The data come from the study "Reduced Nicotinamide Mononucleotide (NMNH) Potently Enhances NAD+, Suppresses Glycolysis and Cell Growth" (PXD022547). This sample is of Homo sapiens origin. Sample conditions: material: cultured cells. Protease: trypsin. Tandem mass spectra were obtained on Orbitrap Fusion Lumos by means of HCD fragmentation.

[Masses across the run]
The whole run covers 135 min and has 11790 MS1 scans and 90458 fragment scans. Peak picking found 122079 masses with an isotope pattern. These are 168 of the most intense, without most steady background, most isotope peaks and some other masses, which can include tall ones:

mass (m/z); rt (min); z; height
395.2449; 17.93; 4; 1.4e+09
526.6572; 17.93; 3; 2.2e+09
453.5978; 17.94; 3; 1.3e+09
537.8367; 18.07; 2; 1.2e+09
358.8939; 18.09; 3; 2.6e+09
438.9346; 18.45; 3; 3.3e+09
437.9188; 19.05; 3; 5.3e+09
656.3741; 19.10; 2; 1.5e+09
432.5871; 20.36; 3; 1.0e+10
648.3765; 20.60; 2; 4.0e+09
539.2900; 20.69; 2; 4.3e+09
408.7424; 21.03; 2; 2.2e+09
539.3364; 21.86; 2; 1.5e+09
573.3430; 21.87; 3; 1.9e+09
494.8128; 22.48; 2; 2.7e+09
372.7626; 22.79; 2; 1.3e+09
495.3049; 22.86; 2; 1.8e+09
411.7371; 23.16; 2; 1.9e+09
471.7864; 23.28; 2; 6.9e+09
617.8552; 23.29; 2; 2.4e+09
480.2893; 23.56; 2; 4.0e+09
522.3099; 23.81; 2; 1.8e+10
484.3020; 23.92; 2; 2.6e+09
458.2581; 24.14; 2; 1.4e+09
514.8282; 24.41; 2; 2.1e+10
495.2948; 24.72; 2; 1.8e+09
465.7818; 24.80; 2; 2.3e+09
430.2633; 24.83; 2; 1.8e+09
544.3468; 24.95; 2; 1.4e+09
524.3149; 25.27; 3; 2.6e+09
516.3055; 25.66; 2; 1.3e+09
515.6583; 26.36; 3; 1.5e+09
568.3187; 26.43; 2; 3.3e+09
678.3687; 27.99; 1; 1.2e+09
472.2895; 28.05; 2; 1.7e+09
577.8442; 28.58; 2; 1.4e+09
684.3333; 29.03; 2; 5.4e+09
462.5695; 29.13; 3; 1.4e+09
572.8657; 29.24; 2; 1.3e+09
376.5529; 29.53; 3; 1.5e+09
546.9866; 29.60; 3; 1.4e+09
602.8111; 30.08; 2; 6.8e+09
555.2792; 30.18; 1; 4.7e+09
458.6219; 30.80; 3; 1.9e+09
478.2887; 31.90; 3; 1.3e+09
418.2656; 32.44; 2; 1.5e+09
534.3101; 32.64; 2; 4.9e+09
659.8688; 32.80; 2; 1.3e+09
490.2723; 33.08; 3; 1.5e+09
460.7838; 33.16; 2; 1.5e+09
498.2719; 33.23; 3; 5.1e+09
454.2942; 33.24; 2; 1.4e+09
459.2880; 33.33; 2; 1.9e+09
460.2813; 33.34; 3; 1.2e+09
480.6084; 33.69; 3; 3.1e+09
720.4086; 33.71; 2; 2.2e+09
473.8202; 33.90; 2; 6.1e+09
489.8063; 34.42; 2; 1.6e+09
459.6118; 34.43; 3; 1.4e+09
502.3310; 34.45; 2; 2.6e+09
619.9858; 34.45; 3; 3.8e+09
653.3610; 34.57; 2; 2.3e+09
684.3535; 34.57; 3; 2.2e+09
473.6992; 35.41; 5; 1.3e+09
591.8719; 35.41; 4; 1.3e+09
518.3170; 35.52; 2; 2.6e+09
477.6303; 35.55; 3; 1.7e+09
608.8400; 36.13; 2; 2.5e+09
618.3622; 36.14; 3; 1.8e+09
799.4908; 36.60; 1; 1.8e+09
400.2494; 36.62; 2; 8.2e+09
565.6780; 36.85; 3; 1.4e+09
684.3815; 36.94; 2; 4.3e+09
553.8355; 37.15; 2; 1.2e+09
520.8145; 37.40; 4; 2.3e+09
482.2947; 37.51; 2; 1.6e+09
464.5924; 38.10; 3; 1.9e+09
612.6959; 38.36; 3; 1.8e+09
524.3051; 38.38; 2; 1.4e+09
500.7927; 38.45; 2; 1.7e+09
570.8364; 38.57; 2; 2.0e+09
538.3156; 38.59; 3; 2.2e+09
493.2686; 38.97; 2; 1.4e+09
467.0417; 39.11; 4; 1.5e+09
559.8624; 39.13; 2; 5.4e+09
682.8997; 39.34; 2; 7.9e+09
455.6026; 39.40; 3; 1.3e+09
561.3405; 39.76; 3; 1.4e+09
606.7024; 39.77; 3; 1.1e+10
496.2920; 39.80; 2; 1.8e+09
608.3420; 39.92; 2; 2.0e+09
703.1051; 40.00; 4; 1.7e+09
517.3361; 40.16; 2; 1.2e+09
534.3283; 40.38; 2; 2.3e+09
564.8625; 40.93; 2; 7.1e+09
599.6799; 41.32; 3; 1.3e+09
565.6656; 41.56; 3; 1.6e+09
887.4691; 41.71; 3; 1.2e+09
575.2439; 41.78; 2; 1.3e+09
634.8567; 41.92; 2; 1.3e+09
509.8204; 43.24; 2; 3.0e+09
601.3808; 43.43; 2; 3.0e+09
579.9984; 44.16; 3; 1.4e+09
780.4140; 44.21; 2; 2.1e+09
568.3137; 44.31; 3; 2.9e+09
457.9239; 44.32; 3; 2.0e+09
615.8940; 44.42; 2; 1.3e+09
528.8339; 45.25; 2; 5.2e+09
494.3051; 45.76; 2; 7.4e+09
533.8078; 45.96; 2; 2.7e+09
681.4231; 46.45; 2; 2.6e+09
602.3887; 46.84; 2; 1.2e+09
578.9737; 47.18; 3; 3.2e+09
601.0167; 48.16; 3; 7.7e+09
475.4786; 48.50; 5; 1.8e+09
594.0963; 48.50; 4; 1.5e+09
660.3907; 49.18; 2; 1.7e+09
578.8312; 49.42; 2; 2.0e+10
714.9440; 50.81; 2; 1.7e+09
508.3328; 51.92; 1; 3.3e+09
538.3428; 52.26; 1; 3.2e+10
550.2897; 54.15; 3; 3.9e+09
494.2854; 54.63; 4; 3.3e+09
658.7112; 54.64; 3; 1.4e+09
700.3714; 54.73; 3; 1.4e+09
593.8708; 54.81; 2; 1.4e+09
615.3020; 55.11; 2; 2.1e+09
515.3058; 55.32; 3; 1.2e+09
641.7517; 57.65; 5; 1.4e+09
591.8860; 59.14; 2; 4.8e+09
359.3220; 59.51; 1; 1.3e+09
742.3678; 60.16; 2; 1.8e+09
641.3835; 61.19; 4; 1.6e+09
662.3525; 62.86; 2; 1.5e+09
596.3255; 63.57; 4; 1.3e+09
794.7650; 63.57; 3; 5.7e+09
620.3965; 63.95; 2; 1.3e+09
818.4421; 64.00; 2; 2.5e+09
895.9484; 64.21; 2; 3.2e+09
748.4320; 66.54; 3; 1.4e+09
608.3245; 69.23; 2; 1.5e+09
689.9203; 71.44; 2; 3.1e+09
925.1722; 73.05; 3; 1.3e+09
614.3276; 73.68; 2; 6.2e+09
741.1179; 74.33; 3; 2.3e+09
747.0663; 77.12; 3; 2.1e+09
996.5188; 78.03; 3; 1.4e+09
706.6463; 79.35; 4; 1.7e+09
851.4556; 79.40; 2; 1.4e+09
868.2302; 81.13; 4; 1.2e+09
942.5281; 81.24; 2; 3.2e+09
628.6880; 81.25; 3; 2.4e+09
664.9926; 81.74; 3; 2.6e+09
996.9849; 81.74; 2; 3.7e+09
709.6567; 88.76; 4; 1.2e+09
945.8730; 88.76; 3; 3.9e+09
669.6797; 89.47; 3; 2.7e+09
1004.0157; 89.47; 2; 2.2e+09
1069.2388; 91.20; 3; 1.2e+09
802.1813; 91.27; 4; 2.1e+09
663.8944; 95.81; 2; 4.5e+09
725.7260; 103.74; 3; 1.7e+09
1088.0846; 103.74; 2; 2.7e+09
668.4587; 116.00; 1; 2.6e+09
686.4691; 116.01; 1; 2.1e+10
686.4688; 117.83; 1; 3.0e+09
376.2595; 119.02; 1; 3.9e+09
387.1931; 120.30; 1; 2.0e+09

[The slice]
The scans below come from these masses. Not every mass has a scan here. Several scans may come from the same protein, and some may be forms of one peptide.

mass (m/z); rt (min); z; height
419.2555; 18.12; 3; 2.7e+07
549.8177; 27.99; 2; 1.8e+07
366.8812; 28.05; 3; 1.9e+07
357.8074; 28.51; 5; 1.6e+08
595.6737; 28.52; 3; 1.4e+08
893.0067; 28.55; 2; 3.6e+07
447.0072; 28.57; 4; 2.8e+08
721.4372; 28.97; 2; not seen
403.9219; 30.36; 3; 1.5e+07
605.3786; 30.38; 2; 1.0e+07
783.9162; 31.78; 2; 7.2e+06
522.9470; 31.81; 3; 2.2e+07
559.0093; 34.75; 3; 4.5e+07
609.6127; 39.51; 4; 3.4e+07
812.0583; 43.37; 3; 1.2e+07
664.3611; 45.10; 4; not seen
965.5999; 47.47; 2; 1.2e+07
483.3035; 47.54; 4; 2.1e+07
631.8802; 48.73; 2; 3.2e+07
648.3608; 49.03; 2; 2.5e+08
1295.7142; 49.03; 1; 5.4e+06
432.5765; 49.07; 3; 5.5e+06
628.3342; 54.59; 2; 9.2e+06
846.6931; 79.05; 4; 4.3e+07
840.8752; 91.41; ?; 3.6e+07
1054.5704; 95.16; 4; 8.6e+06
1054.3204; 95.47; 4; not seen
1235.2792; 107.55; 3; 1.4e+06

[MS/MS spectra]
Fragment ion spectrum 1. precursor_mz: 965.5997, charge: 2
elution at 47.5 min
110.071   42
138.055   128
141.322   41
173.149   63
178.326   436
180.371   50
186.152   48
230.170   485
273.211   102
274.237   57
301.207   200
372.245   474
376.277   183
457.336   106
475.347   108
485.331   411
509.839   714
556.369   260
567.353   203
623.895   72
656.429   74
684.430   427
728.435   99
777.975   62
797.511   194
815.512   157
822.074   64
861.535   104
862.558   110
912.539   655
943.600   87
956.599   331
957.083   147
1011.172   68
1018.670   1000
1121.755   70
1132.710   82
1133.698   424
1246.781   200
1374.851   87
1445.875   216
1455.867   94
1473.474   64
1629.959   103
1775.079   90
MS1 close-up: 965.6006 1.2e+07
Sequences that fit: {"[TMT6plex]-AAIAQLN[Deamidated]GK[TMT6plex]EVK[TMT6plex]": "near certain, 99%"}
Peaks accounted for:
376.28	y1
475.35	y2
1018.67	y5
1133.70	y6
567.35	y6++
1246.78	y7
623.90	y7++
1374.85	y8
1445.88	y9
815.51	y11++
301.21	b1
372.25	b2
485.33	b3
556.37	b4
684.43	b5
797.51	b6
912.54	b7
1455.87	b10
728.44	b10++
777.98	b11++
273.21	a1
457.34	a3
656.43	a5
956.60	prec-H2O++
957.08	prec-NH3++
230.17	intact tag

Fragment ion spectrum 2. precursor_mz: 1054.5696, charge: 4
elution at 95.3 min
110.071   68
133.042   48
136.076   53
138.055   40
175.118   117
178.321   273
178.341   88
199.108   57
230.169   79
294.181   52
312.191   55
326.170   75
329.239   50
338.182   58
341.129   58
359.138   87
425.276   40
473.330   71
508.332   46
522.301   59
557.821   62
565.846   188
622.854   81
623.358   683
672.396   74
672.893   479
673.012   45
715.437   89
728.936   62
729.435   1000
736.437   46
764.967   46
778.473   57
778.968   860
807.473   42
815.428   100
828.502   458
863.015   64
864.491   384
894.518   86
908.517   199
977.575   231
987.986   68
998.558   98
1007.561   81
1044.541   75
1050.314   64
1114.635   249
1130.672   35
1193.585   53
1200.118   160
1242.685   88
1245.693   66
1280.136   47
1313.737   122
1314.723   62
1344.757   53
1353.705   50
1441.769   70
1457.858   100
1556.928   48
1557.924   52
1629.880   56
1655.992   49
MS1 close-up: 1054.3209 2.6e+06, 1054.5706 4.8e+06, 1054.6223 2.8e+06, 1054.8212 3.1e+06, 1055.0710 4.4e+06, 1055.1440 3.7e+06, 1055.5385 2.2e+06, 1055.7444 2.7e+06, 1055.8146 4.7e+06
Sequences that fit: {"[TMT6plex]-VIK[TMT6plex]SEDDVLVVC[Carbamidomethyl]PTILTEDGMQAQHLGATLALYR picked at isotope +1": "near certain, 99%"}
Peaks accounted for:
175.12	y1
338.18	y2
522.30	y4
736.44	y6
807.47	y7
864.49	y8
977.58	y9
1114.64	y10
557.82	y10++
1242.69	y11
1313.74	y12
1441.77	y13
815.43	y15++
987.99	y18++
1044.54	y19++
1200.12	y22++
1280.14	y23++
329.24	b1
508.33	b5++
1130.67	b6
565.85	b6++
1245.69	b7
623.36	b7++
1344.76	b8
672.89	b8++
1457.86	b9
729.44	b9++
1556.93	b10
778.97	b10++
1655.99	b11
828.50	b11++
908.52	b12++
1007.56	b14++
998.56	b14-H2O++
199.11	internal-PT
294.18	internal-PTI-H2O
312.19	internal-PTI
341.13	internal-C[Carbamidomethyl]PT-H2O
359.14	internal-C[Carbamidomethyl]PT
425.28	internal-PTIL
110.07	imm. H
133.04	imm. C(cam)
136.08	imm. Y
230.17	intact tag
1557.92	b10 M+1

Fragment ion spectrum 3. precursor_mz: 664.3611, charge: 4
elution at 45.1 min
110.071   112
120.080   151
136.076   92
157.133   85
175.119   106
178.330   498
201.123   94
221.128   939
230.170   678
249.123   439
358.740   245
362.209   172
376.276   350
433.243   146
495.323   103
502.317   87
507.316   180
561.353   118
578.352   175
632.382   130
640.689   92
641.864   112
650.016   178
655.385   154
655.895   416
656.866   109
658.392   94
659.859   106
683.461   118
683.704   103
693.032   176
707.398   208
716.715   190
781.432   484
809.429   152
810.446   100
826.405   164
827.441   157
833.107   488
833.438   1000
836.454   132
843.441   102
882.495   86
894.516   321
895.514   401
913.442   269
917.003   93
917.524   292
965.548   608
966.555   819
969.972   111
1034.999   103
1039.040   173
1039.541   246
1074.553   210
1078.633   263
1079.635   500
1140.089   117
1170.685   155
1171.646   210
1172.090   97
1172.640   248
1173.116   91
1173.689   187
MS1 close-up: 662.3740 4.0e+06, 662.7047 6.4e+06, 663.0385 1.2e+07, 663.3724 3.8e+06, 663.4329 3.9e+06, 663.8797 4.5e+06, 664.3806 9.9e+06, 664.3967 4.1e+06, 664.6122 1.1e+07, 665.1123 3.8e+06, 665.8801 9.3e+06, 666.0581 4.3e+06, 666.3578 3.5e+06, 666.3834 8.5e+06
Sequences that fit: {"[TMT6plex]-K[TMT6plex]EISSPARPC[Carbamidomethyl]SFEEAMK[TMT6plex]": "near certain, 99%"}
Peaks accounted for:
376.28	y1
507.32	y2
578.35	y3
707.40	y4
836.45	y5
826.41	y12++
913.44	y14++
969.97	y15++
358.74	b2++
502.32	b5++
650.02	b13+++
1039.04	b14++
693.03	b14+++
1074.55	b15++
716.72	b15+++
1140.09	b16++
655.90	b8-NH3++
659.86	prec-H2O++++
120.08	imm. F
230.17	intact tag
1039.54	b14++ M+1

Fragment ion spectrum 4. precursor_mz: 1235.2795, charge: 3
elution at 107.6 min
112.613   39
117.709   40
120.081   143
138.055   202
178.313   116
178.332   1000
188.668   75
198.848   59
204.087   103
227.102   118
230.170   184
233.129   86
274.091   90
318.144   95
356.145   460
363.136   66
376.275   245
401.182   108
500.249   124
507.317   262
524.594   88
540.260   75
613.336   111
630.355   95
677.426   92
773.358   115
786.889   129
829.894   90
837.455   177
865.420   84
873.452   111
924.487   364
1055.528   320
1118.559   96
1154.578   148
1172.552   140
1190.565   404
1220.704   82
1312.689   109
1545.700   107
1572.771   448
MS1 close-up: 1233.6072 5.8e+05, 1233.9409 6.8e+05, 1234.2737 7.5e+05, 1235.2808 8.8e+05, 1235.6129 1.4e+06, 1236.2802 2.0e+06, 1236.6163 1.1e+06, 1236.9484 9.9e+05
Sequences that fit: {"IFVGNVDGADTTPEELAALFAPYGTVMSC[Carbamidomethyl]AVMK[TMT6plex]": "very likely, 90%"}
Peaks accounted for:
376.28	y1
507.32	y2
677.43	y4
837.46	y5
924.49	y6
1055.53	y7
1154.58	y8
1312.69	y10
1572.77	y12
786.89	y12++
630.36	b6
873.45	b9
1190.57	b12
1545.70	b15
613.34	b6-NH3
1172.55	b12-H2O
227.10	internal-PE
318.14	internal-PYG
356.15	internal-PEE
120.08	imm. F
230.17	intact tag

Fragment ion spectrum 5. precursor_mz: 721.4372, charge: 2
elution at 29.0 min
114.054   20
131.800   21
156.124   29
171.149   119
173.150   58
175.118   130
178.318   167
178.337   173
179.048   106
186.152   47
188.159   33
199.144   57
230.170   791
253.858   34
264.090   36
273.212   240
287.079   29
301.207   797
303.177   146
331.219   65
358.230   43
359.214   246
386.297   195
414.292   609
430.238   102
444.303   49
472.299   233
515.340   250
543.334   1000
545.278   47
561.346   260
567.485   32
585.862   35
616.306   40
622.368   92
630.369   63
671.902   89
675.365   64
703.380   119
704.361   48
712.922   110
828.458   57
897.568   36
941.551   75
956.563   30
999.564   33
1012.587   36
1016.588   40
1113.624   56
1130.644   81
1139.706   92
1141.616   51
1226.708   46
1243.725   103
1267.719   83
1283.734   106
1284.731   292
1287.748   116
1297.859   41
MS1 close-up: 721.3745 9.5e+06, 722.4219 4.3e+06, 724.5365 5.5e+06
Sequences that fit: {"VVINNK[TMT6plex]LEQR": "near certain, 99%"}
Peaks accounted for:
175.12	y1
303.18	y2
1130.64	y7
1243.73	y8
622.37	y8++
671.90	y9++
199.14	b2
897.57	b6
1139.71	b8
1113.62	y7-NH3
1226.71	y8-NH3
561.35	b8-H2O++
171.15	a2
712.92	prec-NH3++
230.17	intact tag

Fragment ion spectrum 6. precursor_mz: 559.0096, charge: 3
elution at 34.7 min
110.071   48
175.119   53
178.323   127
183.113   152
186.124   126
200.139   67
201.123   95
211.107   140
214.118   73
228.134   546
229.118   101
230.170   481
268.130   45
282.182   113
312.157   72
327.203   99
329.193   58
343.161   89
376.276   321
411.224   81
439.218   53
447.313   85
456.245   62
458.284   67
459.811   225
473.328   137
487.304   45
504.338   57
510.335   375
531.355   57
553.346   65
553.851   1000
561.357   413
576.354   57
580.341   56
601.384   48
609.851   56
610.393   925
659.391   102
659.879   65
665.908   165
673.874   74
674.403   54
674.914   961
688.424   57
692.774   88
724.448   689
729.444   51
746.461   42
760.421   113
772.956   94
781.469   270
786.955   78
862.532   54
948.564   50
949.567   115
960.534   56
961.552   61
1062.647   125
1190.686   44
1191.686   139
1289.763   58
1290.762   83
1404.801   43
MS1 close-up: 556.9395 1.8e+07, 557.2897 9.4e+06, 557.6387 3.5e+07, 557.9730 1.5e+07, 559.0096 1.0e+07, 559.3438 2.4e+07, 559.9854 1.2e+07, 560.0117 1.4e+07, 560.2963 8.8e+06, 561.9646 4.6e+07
Sequences that fit: {"INVELSTK[TMT6plex]GQK[TMT6plex]": "near certain, 99%"}
Peaks accounted for:
376.28	y1
504.34	y2
561.36	y3
459.81	y4++
510.34	y5++
553.85	y6++
610.39	y7++
674.91	y8++
724.45	y9++
781.47	y10++
228.13	b2
327.20	b3
456.25	b4
487.30	y2-NH3
601.38	y7-H2O++
665.91	y8-H2O++
772.96	y10-NH3++
211.11	b2-NH3
439.22	b4-NH3
200.14	a2
183.11	internal-LS-H2O
186.12	internal-NV-CO
201.12	internal-LS
214.12	internal-NV
229.12	internal-VE
343.16	internal-NVE
230.17	intact tag

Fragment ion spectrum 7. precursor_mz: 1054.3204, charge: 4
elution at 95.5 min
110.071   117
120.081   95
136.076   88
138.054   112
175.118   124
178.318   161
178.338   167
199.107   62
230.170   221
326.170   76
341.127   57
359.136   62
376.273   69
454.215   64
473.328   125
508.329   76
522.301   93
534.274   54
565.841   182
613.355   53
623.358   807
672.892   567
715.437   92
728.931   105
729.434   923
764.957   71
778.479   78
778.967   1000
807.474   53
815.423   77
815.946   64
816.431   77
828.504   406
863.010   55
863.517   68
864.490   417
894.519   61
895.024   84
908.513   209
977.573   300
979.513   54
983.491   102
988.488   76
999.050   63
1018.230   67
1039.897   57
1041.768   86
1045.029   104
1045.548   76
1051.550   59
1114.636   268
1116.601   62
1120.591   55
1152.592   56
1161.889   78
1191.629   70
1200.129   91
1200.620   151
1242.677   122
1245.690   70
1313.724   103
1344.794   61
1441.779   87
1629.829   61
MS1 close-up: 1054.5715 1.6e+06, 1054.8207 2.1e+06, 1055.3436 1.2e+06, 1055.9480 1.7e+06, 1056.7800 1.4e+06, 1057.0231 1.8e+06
Sequences that fit: {"[TMT6plex]-VIK[TMT6plex]SEDDVLVVC[Carbamidomethyl]PTILTEDGMQAQHLGATLALYR": "near certain, 99%"}
Peaks accounted for:
175.12	y1
522.30	y4
807.47	y7
864.49	y8
977.57	y9
1114.64	y10
1242.68	y11
1313.72	y12
1441.78	y13
1629.83	y15
815.42	y15++
1200.13	y22++
508.33	b5++
565.84	b6++
1245.69	b7
623.36	b7++
1344.79	b8
672.89	b8++
729.43	b9++
778.97	b10++
828.50	b11++
908.51	b12++
1191.63	y22-NH3++
999.05	b14-NH3++
199.11	internal-PT
341.13	internal-C[Carbamidomethyl]PT-H2O
359.14	internal-C[Carbamidomethyl]PT
110.07	imm. H
136.08	imm. Y
230.17	intact tag

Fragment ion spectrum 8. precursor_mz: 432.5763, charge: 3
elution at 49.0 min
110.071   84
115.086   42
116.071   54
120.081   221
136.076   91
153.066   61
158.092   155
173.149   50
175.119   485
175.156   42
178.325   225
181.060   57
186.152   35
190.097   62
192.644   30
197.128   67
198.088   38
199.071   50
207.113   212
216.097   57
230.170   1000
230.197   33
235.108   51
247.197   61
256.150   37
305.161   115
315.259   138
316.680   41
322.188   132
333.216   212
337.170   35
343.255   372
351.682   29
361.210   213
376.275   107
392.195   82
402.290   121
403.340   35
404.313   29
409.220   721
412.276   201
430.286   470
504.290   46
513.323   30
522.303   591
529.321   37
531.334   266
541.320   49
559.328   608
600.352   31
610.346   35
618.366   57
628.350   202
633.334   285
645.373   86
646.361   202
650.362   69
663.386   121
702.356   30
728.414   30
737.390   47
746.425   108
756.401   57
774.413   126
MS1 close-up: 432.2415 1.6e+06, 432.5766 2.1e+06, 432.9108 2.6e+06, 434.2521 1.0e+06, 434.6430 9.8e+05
Sequences that fit: {"[TMT6plex]-LSESQLSFR": "near certain, 99%"}
Peaks accounted for:
175.12	y1
322.19	y2
409.22	y3
522.30	y4
650.36	y5
737.39	y6
343.26	b1
430.29	b2
559.33	b3
646.36	b4
774.41	b5
158.09	y1-NH3
305.16	y2-NH3
392.20	y3-NH3
504.29	y4-H2O
633.33	y5-NH3
316.68	y5-H2O++
412.28	b2-H2O
541.32	b3-H2O
628.35	b4-H2O
315.26	a1
402.29	a2
531.33	a3
618.37	a4
746.43	a5
198.09	internal-SQ-H2O
207.11	internal-SF-CO
216.10	internal-SQ
235.11	internal-SF
120.08	imm. F
230.17	intact tag

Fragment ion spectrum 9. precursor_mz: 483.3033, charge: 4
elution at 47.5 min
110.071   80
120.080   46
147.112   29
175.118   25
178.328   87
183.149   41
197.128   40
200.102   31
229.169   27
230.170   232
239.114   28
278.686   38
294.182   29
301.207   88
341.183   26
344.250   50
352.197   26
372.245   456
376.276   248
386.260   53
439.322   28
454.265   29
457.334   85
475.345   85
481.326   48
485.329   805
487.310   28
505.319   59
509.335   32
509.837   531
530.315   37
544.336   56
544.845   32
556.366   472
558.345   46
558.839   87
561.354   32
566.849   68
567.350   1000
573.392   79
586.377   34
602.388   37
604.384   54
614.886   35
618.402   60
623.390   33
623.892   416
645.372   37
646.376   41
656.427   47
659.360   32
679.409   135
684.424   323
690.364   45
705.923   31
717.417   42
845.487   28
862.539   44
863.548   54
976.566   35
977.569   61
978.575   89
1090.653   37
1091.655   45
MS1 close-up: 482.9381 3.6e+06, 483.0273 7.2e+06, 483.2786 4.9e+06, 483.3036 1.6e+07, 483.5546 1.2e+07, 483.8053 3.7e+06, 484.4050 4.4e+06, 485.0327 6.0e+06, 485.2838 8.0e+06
The same neutral mass as scan 1, in a different charge state and at about the same time. Shared peaks include that scan's b2, b3, b4, b5, y1, y2, y6++ and y7++.
Sequences that fit: {"[TMT6plex]-AAIAQLN[Deamidated]GK[TMT6plex]EVK[TMT6plex]": "near certain, 99%"}
Peaks accounted for:
376.28	y1
475.35	y2
604.38	y3
481.33	y4++
509.84	y5++
567.35	y6++
623.89	y7++
301.21	b1
372.25	b2
485.33	b3
556.37	b4
684.42	b5
586.38	y3-H2O
294.18	y3-NH3++
558.35	y6-H2O++
558.84	y6-NH3++
614.89	y7-H2O++
679.41	y8-NH3++
344.25	a2
457.33	a3
656.43	a5
200.10	internal-AQ
487.31	internal-K[TMT6plex]E
530.32	internal-N[Deamidated]GK[TMT6plex]
659.36	internal-N[Deamidated]GK[TMT6plex]E
230.17	intact tag

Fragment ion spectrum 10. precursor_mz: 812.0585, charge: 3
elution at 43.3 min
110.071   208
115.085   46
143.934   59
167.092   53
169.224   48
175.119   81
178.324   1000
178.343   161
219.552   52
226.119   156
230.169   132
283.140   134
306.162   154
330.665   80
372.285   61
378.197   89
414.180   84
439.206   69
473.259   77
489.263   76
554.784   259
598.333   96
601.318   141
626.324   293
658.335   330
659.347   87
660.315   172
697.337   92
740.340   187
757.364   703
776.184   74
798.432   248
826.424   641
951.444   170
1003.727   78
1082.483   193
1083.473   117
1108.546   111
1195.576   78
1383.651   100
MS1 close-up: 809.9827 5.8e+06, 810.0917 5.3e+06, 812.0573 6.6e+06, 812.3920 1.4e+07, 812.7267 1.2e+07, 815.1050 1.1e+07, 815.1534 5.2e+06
Sequences that fit: {"[TMT6plex]-ENQGPAPQGMIMGHPPQEMR": "near certain, 99%"}
Peaks accounted for:
175.12	y1
306.16	y2
660.32	y5
330.67	y5++
757.36	y6
951.44	y8
1082.48	y9
1195.58	y10
1383.65	y12
473.26	b2
601.32	b3
658.34	b4
826.42	b6
1108.55	b9
740.34	y6-NH3
439.21	y7-NH3++
798.43	a6
226.12	internal-PQ
283.14	internal-QGP
414.18	internal-PQGM
110.07	imm. H
230.17	intact tag

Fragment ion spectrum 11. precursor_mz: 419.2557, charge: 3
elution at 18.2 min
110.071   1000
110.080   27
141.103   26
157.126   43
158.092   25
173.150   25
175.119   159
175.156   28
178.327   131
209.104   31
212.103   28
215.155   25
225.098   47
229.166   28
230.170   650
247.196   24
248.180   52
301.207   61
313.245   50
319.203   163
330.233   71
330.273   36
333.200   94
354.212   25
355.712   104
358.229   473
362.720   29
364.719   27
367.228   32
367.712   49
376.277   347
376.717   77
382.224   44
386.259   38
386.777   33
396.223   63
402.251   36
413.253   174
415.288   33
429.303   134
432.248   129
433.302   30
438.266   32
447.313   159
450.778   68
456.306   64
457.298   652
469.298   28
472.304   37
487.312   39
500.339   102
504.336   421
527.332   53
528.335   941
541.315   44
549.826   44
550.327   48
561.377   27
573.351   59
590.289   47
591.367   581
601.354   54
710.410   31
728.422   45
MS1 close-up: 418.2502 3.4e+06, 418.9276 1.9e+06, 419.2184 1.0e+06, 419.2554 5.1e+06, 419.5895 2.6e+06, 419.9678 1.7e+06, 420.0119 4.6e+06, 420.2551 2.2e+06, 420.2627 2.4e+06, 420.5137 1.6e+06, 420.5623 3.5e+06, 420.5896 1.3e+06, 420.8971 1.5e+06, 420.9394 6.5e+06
Sequences that fit: {"[TMT6plex]-QVAHSGAK[TMT6plex]": "near certain, 99%"}
Peaks accounted for:
376.28	y1
447.31	y2
504.34	y3
591.37	y4
728.42	y5
364.72	y5++
358.23	b1
457.30	b2
528.34	b3
333.20	b4++
376.72	b5++
487.31	y3-NH3
573.35	y4-H2O
710.41	y5-H2O
355.71	y5-H2O++
367.71	b5-H2O++
396.22	b6-H2O++
330.23	a1
429.30	a2
500.34	a3
413.25	prec-H2O+++
209.10	internal-AH
225.10	internal-HS
110.07	imm. H
230.17	intact tag

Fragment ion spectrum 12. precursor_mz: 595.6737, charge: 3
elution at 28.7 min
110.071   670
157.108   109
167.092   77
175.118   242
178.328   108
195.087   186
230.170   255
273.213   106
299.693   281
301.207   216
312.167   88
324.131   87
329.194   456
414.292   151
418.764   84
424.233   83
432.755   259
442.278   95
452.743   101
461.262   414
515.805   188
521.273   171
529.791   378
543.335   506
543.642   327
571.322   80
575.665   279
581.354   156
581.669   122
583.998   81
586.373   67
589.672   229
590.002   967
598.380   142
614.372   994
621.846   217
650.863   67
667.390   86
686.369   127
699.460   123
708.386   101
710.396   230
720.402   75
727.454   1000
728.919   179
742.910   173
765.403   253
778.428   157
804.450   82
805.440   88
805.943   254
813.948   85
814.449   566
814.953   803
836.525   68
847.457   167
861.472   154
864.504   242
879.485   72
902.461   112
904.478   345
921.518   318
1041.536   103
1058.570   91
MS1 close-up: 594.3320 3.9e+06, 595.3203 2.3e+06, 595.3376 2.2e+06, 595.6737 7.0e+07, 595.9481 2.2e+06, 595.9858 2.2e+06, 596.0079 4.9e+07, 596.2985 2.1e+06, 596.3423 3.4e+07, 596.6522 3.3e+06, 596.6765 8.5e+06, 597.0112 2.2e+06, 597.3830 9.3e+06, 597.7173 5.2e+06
Sequences that fit: {"[TMT6plex]-AIEALHGHELRPGR": "near certain, 99%"}
Peaks accounted for:
175.12	y1
329.19	y3
598.38	y5
299.69	y5++
461.26	y8++
1058.57	y9
621.85	y11++
686.37	y12++
742.91	y13++
301.21	b1
414.29	b2
543.34	b3
614.37	b4
727.45	b5
864.50	b6
432.76	b6++
529.79	b8++
650.86	b10++
728.92	b11++
805.94	b13++
157.11	y1-H2O
312.17	y3-NH3
581.35	y5-NH3
710.40	y6-NH3
847.46	y7-NH3
424.23	y7-NH3++
904.48	y8-NH3
452.74	y8-NH3++
1041.54	y9-NH3
521.27	y9-NH3++
720.40	b11-NH3++
273.21	a1
586.37	a4
699.46	a5
836.53	a6
589.67	prec-H2O+++
590.00	prec-NH3+++
167.09	internal-HG-CO
195.09	internal-HG
324.13	internal-GHE
110.07	imm. H
230.17	intact tag

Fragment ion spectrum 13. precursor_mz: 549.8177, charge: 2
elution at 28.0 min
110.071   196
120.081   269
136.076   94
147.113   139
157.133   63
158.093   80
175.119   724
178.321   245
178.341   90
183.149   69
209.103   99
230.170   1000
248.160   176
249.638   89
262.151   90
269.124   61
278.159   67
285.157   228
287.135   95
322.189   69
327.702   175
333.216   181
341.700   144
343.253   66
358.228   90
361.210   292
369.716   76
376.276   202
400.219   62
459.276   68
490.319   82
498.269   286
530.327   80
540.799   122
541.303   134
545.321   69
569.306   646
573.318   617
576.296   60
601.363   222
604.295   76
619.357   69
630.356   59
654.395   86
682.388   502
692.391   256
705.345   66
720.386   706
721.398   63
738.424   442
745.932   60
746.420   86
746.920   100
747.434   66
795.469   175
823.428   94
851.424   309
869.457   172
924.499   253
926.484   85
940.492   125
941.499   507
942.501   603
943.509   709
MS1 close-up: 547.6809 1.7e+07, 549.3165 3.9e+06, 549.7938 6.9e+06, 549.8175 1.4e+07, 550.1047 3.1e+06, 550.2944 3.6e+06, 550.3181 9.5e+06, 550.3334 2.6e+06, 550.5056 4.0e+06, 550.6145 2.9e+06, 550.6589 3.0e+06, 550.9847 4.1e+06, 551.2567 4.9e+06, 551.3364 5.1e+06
Sequences that fit: {"[TMT6plex]-MHAIIER": "near certain, 99%"}
Peaks accounted for:
175.12	y1
530.33	y4
601.36	y5
738.42	y6
369.72	y6++
361.21	b1
498.27	b2
569.31	b3
682.39	b4
341.70	b4++
795.47	b5
158.09	y1-NH3
287.14	y2-NH3
400.22	y3-NH3
721.40	y6-NH3
333.22	a1
654.40	a4
541.30	prec-NH3++
322.19	internal-HAI
110.07	imm. H
230.17	intact tag

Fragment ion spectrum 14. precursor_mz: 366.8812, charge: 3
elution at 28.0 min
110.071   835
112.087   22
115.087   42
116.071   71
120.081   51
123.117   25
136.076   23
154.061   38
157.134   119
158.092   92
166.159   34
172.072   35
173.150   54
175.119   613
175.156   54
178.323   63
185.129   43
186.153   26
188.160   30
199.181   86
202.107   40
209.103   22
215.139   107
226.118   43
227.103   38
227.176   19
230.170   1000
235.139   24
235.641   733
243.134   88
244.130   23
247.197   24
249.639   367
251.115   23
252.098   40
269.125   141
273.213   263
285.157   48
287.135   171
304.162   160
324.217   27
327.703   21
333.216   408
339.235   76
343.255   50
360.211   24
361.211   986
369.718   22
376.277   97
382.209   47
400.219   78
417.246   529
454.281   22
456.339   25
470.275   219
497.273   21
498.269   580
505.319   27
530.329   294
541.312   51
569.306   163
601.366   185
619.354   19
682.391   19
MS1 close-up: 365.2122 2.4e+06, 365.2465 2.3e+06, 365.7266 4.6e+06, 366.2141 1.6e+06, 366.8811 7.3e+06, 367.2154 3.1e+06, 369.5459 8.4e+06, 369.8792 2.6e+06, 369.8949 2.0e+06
Same neutral mass as scan 13, at another charge and at about the same time. Shared peaks include scan 13's b1, b2, b3, b4, y1, y4, y5 and y6++.
Sequences that fit: {"[TMT6plex]-MHAIIER": "near certain, 99%"}
Peaks accounted for:
175.12	y1
304.16	y2
417.25	y3
530.33	y4
601.37	y5
369.72	y6++
361.21	b1
498.27	b2
249.64	b2++
569.31	b3
285.16	b3++
682.39	b4
158.09	y1-NH3
287.14	y2-NH3
400.22	y3-NH3
333.22	a1
470.28	a2
541.31	a3
157.13	internal-AI-CO
185.13	internal-AI
199.18	internal-II-CO
209.10	internal-HA
215.14	internal-IE-CO
227.18	internal-II
243.13	internal-IE
110.07	imm. H
112.09	imm. R-NH3
230.17	intact tag

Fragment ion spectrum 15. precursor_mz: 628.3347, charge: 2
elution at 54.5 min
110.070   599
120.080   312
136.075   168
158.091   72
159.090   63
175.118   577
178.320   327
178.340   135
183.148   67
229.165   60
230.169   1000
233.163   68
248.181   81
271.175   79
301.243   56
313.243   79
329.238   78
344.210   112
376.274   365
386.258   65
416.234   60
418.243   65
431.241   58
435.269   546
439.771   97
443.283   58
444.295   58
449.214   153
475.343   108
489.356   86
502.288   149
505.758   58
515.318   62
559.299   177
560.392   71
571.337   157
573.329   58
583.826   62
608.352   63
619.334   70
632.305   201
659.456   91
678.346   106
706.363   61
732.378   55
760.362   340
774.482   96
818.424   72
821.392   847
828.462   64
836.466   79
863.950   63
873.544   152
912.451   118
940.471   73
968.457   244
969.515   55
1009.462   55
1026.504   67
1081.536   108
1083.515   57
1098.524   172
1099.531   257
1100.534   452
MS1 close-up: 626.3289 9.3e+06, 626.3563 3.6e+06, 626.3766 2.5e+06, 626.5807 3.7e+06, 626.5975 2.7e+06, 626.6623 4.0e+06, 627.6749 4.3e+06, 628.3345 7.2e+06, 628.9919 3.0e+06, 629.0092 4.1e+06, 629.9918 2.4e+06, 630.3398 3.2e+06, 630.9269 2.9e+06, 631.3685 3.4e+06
Sequences that fit: {"[TMT6plex]-NSQFDFLR": "near certain, 99%"}
Peaks accounted for:
175.12	y1
435.27	y3
912.45	y7
344.21	b1
431.24	b2
559.30	b3
706.36	b4
821.39	b5
968.46	b6
1081.54	b7
158.09	y1-NH3
271.18	y2-NH3
418.24	y3-NH3
940.47	a6
120.08	imm. F
230.17	intact tag

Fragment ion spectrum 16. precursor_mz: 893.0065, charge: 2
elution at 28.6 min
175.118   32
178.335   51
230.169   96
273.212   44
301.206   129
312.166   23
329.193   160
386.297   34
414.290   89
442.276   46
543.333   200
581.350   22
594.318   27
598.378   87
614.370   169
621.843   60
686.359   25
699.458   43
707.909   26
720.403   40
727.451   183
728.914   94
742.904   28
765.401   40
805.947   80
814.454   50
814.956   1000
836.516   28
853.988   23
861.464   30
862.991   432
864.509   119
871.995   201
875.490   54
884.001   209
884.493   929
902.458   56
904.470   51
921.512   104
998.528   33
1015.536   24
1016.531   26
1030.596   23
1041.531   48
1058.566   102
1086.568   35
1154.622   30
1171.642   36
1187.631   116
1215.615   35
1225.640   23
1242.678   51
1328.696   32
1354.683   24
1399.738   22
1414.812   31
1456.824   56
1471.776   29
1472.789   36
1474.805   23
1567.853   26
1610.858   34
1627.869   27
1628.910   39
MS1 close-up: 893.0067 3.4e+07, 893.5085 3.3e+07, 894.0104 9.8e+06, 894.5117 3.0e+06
Same neutral mass as scan 12, in a different charge state and at about the same time. Recurring here: scan 12's b13++, y1, y3, y5, y9, y11++, y12++ and y13++.
Sequences that fit: {"[TMT6plex]-AIEALHGHELRPGR": "near certain, 99%"}
Peaks accounted for:
175.12	y1
329.19	y3
598.38	y5
921.51	y8
1058.57	y9
1171.64	y10
1242.68	y11
621.84	y11++
686.36	y12++
742.90	y13++
301.21	b1
414.29	b2
543.33	b3
614.37	b4
727.45	b5
864.51	b6
1187.63	b9
594.32	b9++
1456.82	b11
728.91	b11++
805.95	b13++
312.17	y3-NH3
581.35	y5-NH3
904.47	y8-NH3
1041.53	y9-NH3
1154.62	y10-NH3
1225.64	y11-NH3
1354.68	y12-NH3
720.40	b11-NH3++
273.21	a1
386.30	a2
699.46	a5
836.52	a6
884.00	prec-H2O++
884.49	prec-NH3++
230.17	intact tag

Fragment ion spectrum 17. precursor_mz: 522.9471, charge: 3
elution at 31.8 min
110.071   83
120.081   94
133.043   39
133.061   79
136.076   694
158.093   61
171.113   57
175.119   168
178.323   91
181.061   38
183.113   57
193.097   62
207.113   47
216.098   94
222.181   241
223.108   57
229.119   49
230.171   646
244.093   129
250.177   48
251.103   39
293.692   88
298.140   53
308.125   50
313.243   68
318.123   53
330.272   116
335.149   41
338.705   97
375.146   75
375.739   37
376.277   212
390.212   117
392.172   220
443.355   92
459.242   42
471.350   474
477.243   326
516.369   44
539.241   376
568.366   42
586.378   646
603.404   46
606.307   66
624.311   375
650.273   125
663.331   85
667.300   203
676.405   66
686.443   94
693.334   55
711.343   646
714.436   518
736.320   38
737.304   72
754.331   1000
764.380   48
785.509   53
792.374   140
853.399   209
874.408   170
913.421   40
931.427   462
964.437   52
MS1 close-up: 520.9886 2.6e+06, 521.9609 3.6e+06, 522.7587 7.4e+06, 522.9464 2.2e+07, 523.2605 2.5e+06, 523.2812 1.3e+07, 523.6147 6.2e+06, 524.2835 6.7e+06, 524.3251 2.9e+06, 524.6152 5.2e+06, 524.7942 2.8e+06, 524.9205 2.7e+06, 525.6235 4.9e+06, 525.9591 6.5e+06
Sequences that fit: {"K[TMT6plex]LDQVSQFGC[Carbamidomethyl]R": "near certain, 98%"}
Peaks accounted for:
175.12	y1
335.15	y2
392.17	y3
539.24	y4
667.30	y5
754.33	y6
853.40	y7
471.35	b2
586.38	b3
293.69	b3++
714.44	b4
158.09	y1-NH3
318.12	y2-NH3
375.15	y3-NH3
650.27	y5-NH3
736.32	y6-H2O
737.30	y6-NH3
964.44	y8-NH3
568.37	b3-H2O
330.27	a1
443.36	a2
686.44	a4
216.10	internal-SQ
229.12	internal-LD
244.09	internal-DQ
120.08	imm. F
133.04	imm. C(cam)
230.17	intact tag

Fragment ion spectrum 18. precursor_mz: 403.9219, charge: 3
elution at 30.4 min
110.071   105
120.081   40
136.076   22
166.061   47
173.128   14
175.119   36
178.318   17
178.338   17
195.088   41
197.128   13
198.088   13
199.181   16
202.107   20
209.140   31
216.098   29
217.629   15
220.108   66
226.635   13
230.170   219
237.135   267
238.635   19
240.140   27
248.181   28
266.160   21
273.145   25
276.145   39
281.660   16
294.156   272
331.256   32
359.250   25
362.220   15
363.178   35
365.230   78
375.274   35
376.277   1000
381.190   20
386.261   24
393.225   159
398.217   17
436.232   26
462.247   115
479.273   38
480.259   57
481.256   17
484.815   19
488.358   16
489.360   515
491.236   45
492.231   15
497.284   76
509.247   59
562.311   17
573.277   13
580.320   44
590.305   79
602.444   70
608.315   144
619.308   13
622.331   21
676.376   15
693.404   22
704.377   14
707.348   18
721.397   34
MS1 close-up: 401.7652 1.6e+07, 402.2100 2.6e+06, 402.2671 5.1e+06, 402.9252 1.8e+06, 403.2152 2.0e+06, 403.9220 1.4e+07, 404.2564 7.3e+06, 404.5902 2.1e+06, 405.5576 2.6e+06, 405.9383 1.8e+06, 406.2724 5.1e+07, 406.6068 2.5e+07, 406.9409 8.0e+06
Sequences that fit: {"VHGVSQLIK[TMT6plex]": "near certain, 99%"}
Peaks accounted for:
376.28	y1
489.36	y2
602.44	y3
237.14	b2
294.16	b3
393.23	b4
480.26	b5
608.32	b6
721.40	b7
359.25	y1-NH3
276.15	b3-H2O
462.25	b5-H2O
590.31	b6-H2O
704.38	b7-NH3
209.14	a2
266.16	a3
365.23	a4
580.32	a6
693.40	a7
195.09	internal-HG
198.09	internal-SQ-H2O
216.10	internal-SQ
381.19	internal-HGVS
110.07	imm. H
230.17	intact tag

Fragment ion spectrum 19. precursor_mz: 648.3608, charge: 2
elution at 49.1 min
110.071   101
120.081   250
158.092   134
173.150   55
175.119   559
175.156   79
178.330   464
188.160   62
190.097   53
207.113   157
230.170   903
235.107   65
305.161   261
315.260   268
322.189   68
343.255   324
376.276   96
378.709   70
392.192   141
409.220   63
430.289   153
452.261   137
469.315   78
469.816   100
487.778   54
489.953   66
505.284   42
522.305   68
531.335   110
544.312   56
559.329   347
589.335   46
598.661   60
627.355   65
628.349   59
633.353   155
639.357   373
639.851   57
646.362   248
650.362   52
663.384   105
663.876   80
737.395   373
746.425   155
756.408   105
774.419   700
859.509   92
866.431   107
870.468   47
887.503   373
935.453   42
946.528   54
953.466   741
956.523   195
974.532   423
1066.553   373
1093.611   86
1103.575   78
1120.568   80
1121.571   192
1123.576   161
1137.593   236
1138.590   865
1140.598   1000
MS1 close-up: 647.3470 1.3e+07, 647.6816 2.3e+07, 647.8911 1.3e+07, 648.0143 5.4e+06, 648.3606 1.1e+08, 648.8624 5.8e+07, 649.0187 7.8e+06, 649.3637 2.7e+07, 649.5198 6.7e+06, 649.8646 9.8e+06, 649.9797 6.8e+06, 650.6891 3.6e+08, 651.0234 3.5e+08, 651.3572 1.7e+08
Same neutral mass as scan 8, in a different charge state and at about the same time. Shared peaks include that scan's b4, b5, y1, y2, y3, y4, y5 and y6.
Sequences that fit: {"[TMT6plex]-LSESQLSFR": "near certain, 99%"}
Peaks accounted for:
175.12	y1
322.19	y2
409.22	y3
522.31	y4
650.36	y5
737.40	y6
866.43	y7
953.47	y8
343.26	b1
430.29	b2
559.33	b3
646.36	b4
774.42	b5
887.50	b6
974.53	b7
158.09	y1-NH3
305.16	y2-NH3
392.19	y3-NH3
935.45	y8-H2O
628.35	b4-H2O
756.41	b5-H2O
956.52	b7-H2O
315.26	a1
531.34	a3
746.43	a5
859.51	a6
639.36	prec-H2O++
639.85	prec-NH3++
207.11	internal-SF-CO
235.11	internal-SF
120.08	imm. F
230.17	intact tag

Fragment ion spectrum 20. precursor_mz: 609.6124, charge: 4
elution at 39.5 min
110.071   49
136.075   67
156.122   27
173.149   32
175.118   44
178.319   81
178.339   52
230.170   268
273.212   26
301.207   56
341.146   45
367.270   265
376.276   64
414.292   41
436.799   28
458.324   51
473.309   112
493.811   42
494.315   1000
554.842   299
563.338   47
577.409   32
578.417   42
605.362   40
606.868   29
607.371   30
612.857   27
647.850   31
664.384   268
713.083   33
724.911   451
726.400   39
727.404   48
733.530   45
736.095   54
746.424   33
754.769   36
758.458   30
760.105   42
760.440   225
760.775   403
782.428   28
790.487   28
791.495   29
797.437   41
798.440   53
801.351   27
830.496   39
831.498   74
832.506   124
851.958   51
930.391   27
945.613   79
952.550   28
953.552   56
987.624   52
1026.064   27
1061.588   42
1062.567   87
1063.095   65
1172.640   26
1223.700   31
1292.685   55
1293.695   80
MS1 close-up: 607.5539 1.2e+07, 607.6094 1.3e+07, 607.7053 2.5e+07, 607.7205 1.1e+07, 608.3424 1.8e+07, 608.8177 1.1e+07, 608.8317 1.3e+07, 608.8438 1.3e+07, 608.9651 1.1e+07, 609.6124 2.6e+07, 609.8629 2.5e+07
Sequences that fit: {"[TMT6plex]-ALTK[TMT6plex]DPQDYPDK[TMT6plex]K[TMT6plex]": "near certain, 99%"}
Peaks accounted for:
376.28	y1
733.53	y2
367.27	y2++
945.61	y4
473.31	y4++
554.84	y5++
1223.70	y6
724.91	y8++
782.43	y9++
301.21	b1
414.29	b2
436.80	b4++
987.62	b5
494.32	b5++
606.87	b7++
664.38	b8++
851.96	b11++
273.21	a1
605.36	prec-NH3++++
341.15	internal-DPQ
136.08	imm. Y
230.17	intact tag
607.37	b7++ M+1

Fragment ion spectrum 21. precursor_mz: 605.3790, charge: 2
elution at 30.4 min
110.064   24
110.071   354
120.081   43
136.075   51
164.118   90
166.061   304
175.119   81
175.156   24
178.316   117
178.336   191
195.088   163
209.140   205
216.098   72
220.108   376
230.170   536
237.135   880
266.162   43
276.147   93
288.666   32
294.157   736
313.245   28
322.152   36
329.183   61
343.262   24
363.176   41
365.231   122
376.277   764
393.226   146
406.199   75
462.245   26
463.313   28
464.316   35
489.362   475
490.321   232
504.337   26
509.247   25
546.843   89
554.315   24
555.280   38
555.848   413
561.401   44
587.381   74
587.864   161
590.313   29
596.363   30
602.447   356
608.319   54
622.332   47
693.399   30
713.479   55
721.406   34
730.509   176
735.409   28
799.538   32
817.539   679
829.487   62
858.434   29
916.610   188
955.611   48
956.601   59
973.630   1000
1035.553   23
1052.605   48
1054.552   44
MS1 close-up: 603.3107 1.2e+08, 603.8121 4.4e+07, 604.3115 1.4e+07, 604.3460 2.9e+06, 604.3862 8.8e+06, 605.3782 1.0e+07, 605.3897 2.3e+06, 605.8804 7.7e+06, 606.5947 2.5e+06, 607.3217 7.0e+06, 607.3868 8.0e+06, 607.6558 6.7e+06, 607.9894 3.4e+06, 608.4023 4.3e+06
The same neutral mass as scan 18, at another charge and at about the same time. The peaks in common include scan 18's b2, b3, b4, b6, b7, y1, y2 and y3.
Sequences that fit: {"VHGVSQLIK[TMT6plex]": "near certain, 99%"}
Peaks accounted for:
376.28	y1
489.36	y2
602.45	y3
730.51	y4
817.54	y5
916.61	y6
973.63	y7
555.85	y8++
237.14	b2
294.16	b3
393.23	b4
608.32	b6
721.41	b7
713.48	y4-NH3
955.61	y7-H2O
956.60	y7-NH3
546.84	y8-H2O++
276.15	b3-H2O
462.25	b5-H2O
590.31	b6-H2O
209.14	a2
266.16	a3
365.23	a4
195.09	internal-HG
216.10	internal-SQ
329.18	internal-SQL
110.07	imm. H
230.17	intact tag

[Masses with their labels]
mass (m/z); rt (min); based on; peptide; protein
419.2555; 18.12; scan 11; [TMT6plex]-QVAHSGAK[TMT6plex]; OGA
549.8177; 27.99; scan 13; [TMT6plex]-MHAIIER; SFSWAP
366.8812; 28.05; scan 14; [TMT6plex]-MHAIIER; SFSWAP
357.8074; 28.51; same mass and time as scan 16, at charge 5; [TMT6plex]-AIEALHGHELRPGR; RBM14
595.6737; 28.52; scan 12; [TMT6plex]-AIEALHGHELRPGR; RBM14
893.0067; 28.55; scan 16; [TMT6plex]-AIEALHGHELRPGR; RBM14
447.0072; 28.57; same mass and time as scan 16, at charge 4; [TMT6plex]-AIEALHGHELRPGR; RBM14
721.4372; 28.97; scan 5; VVINNK[TMT6plex]LEQR; DHX29
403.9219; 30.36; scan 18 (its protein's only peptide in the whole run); VHGVSQLIK[TMT6plex]; LCMT1 (rests on one peptide)
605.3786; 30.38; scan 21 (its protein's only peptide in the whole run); VHGVSQLIK[TMT6plex]; LCMT1 (rests on one peptide)
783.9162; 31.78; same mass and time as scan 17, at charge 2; K[TMT6plex]LDQVSQFGC[Carbamidomethyl]R; OGA
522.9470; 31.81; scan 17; K[TMT6plex]LDQVSQFGC[Carbamidomethyl]R; OGA
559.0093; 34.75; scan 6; INVELSTK[TMT6plex]GQK[TMT6plex]; RBM14
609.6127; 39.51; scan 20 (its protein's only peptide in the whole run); [TMT6plex]-ALTK[TMT6plex]DPQDYPDK[TMT6plex]K[TMT6plex]; POLA1 (rests on one peptide)
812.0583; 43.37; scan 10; [TMT6plex]-ENQGPAPQGMIMGHPPQEMR; WDR33
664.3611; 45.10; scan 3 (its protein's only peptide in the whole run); [TMT6plex]-K[TMT6plex]EISSPARPC[Carbamidomethyl]SFEEAMK[TMT6plex]; NFAT5 (rests on one peptide)
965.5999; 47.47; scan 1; [TMT6plex]-AAIAQLN[Deamidated]GK[TMT6plex]EVK[TMT6plex]; RBM14
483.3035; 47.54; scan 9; [TMT6plex]-AAIAQLN[Deamidated]GK[TMT6plex]EVK[TMT6plex]; RBM14
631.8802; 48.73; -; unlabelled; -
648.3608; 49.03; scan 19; [TMT6plex]-LSESQLSFR; RBM14
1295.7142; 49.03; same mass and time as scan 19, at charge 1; [TMT6plex]-LSESQLSFR; RBM14
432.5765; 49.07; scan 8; [TMT6plex]-LSESQLSFR; RBM14
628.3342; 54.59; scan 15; [TMT6plex]-NSQFDFLR; SFSWAP
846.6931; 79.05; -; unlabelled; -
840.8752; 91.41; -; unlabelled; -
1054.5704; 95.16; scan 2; [TMT6plex]-VIK[TMT6plex]SEDDVLVVC[Carbamidomethyl]PTILTEDGMQAQHLGATLALYR picked at isotope +1; DHX29
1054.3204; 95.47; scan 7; [TMT6plex]-VIK[TMT6plex]SEDDVLVVC[Carbamidomethyl]PTILTEDGMQAQHLGATLALYR; DHX29
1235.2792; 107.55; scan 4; IFVGNVDGADTTPEELAALFAPYGTVMSC[Carbamidomethyl]AVMK[TMT6plex]; RBM14

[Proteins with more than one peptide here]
- Scans 1, 4, 6, 8, 9, 12, 16 and 19: 5 peptides of RNA-binding protein 14 (RBM14, Q96PK6). These scans cover residues 3-35, 51-64, 127-138, 142-152 and 617-625 of its 669 residues.
- Scans 2, 5 and 7: 2 peptides of ATP-dependent RNA helicase DHX29 (DHX29, Q7Z478). These scans cover residues 88-97 and 414-447 of its 1369 residues.
- Scans 11 and 17: 2 peptides of Protein O-GlcNAcase (OGA, O60502). These scans cover residues 157-167 and 401-408 of its 916 residues.
- Scans 13, 14 and 15: 2 peptides of Splicing factor, suppressor of white-apricot homolog (SFSWAP, Q12872). These scans cover residues 208-214 and 237-244 of its 951 residues.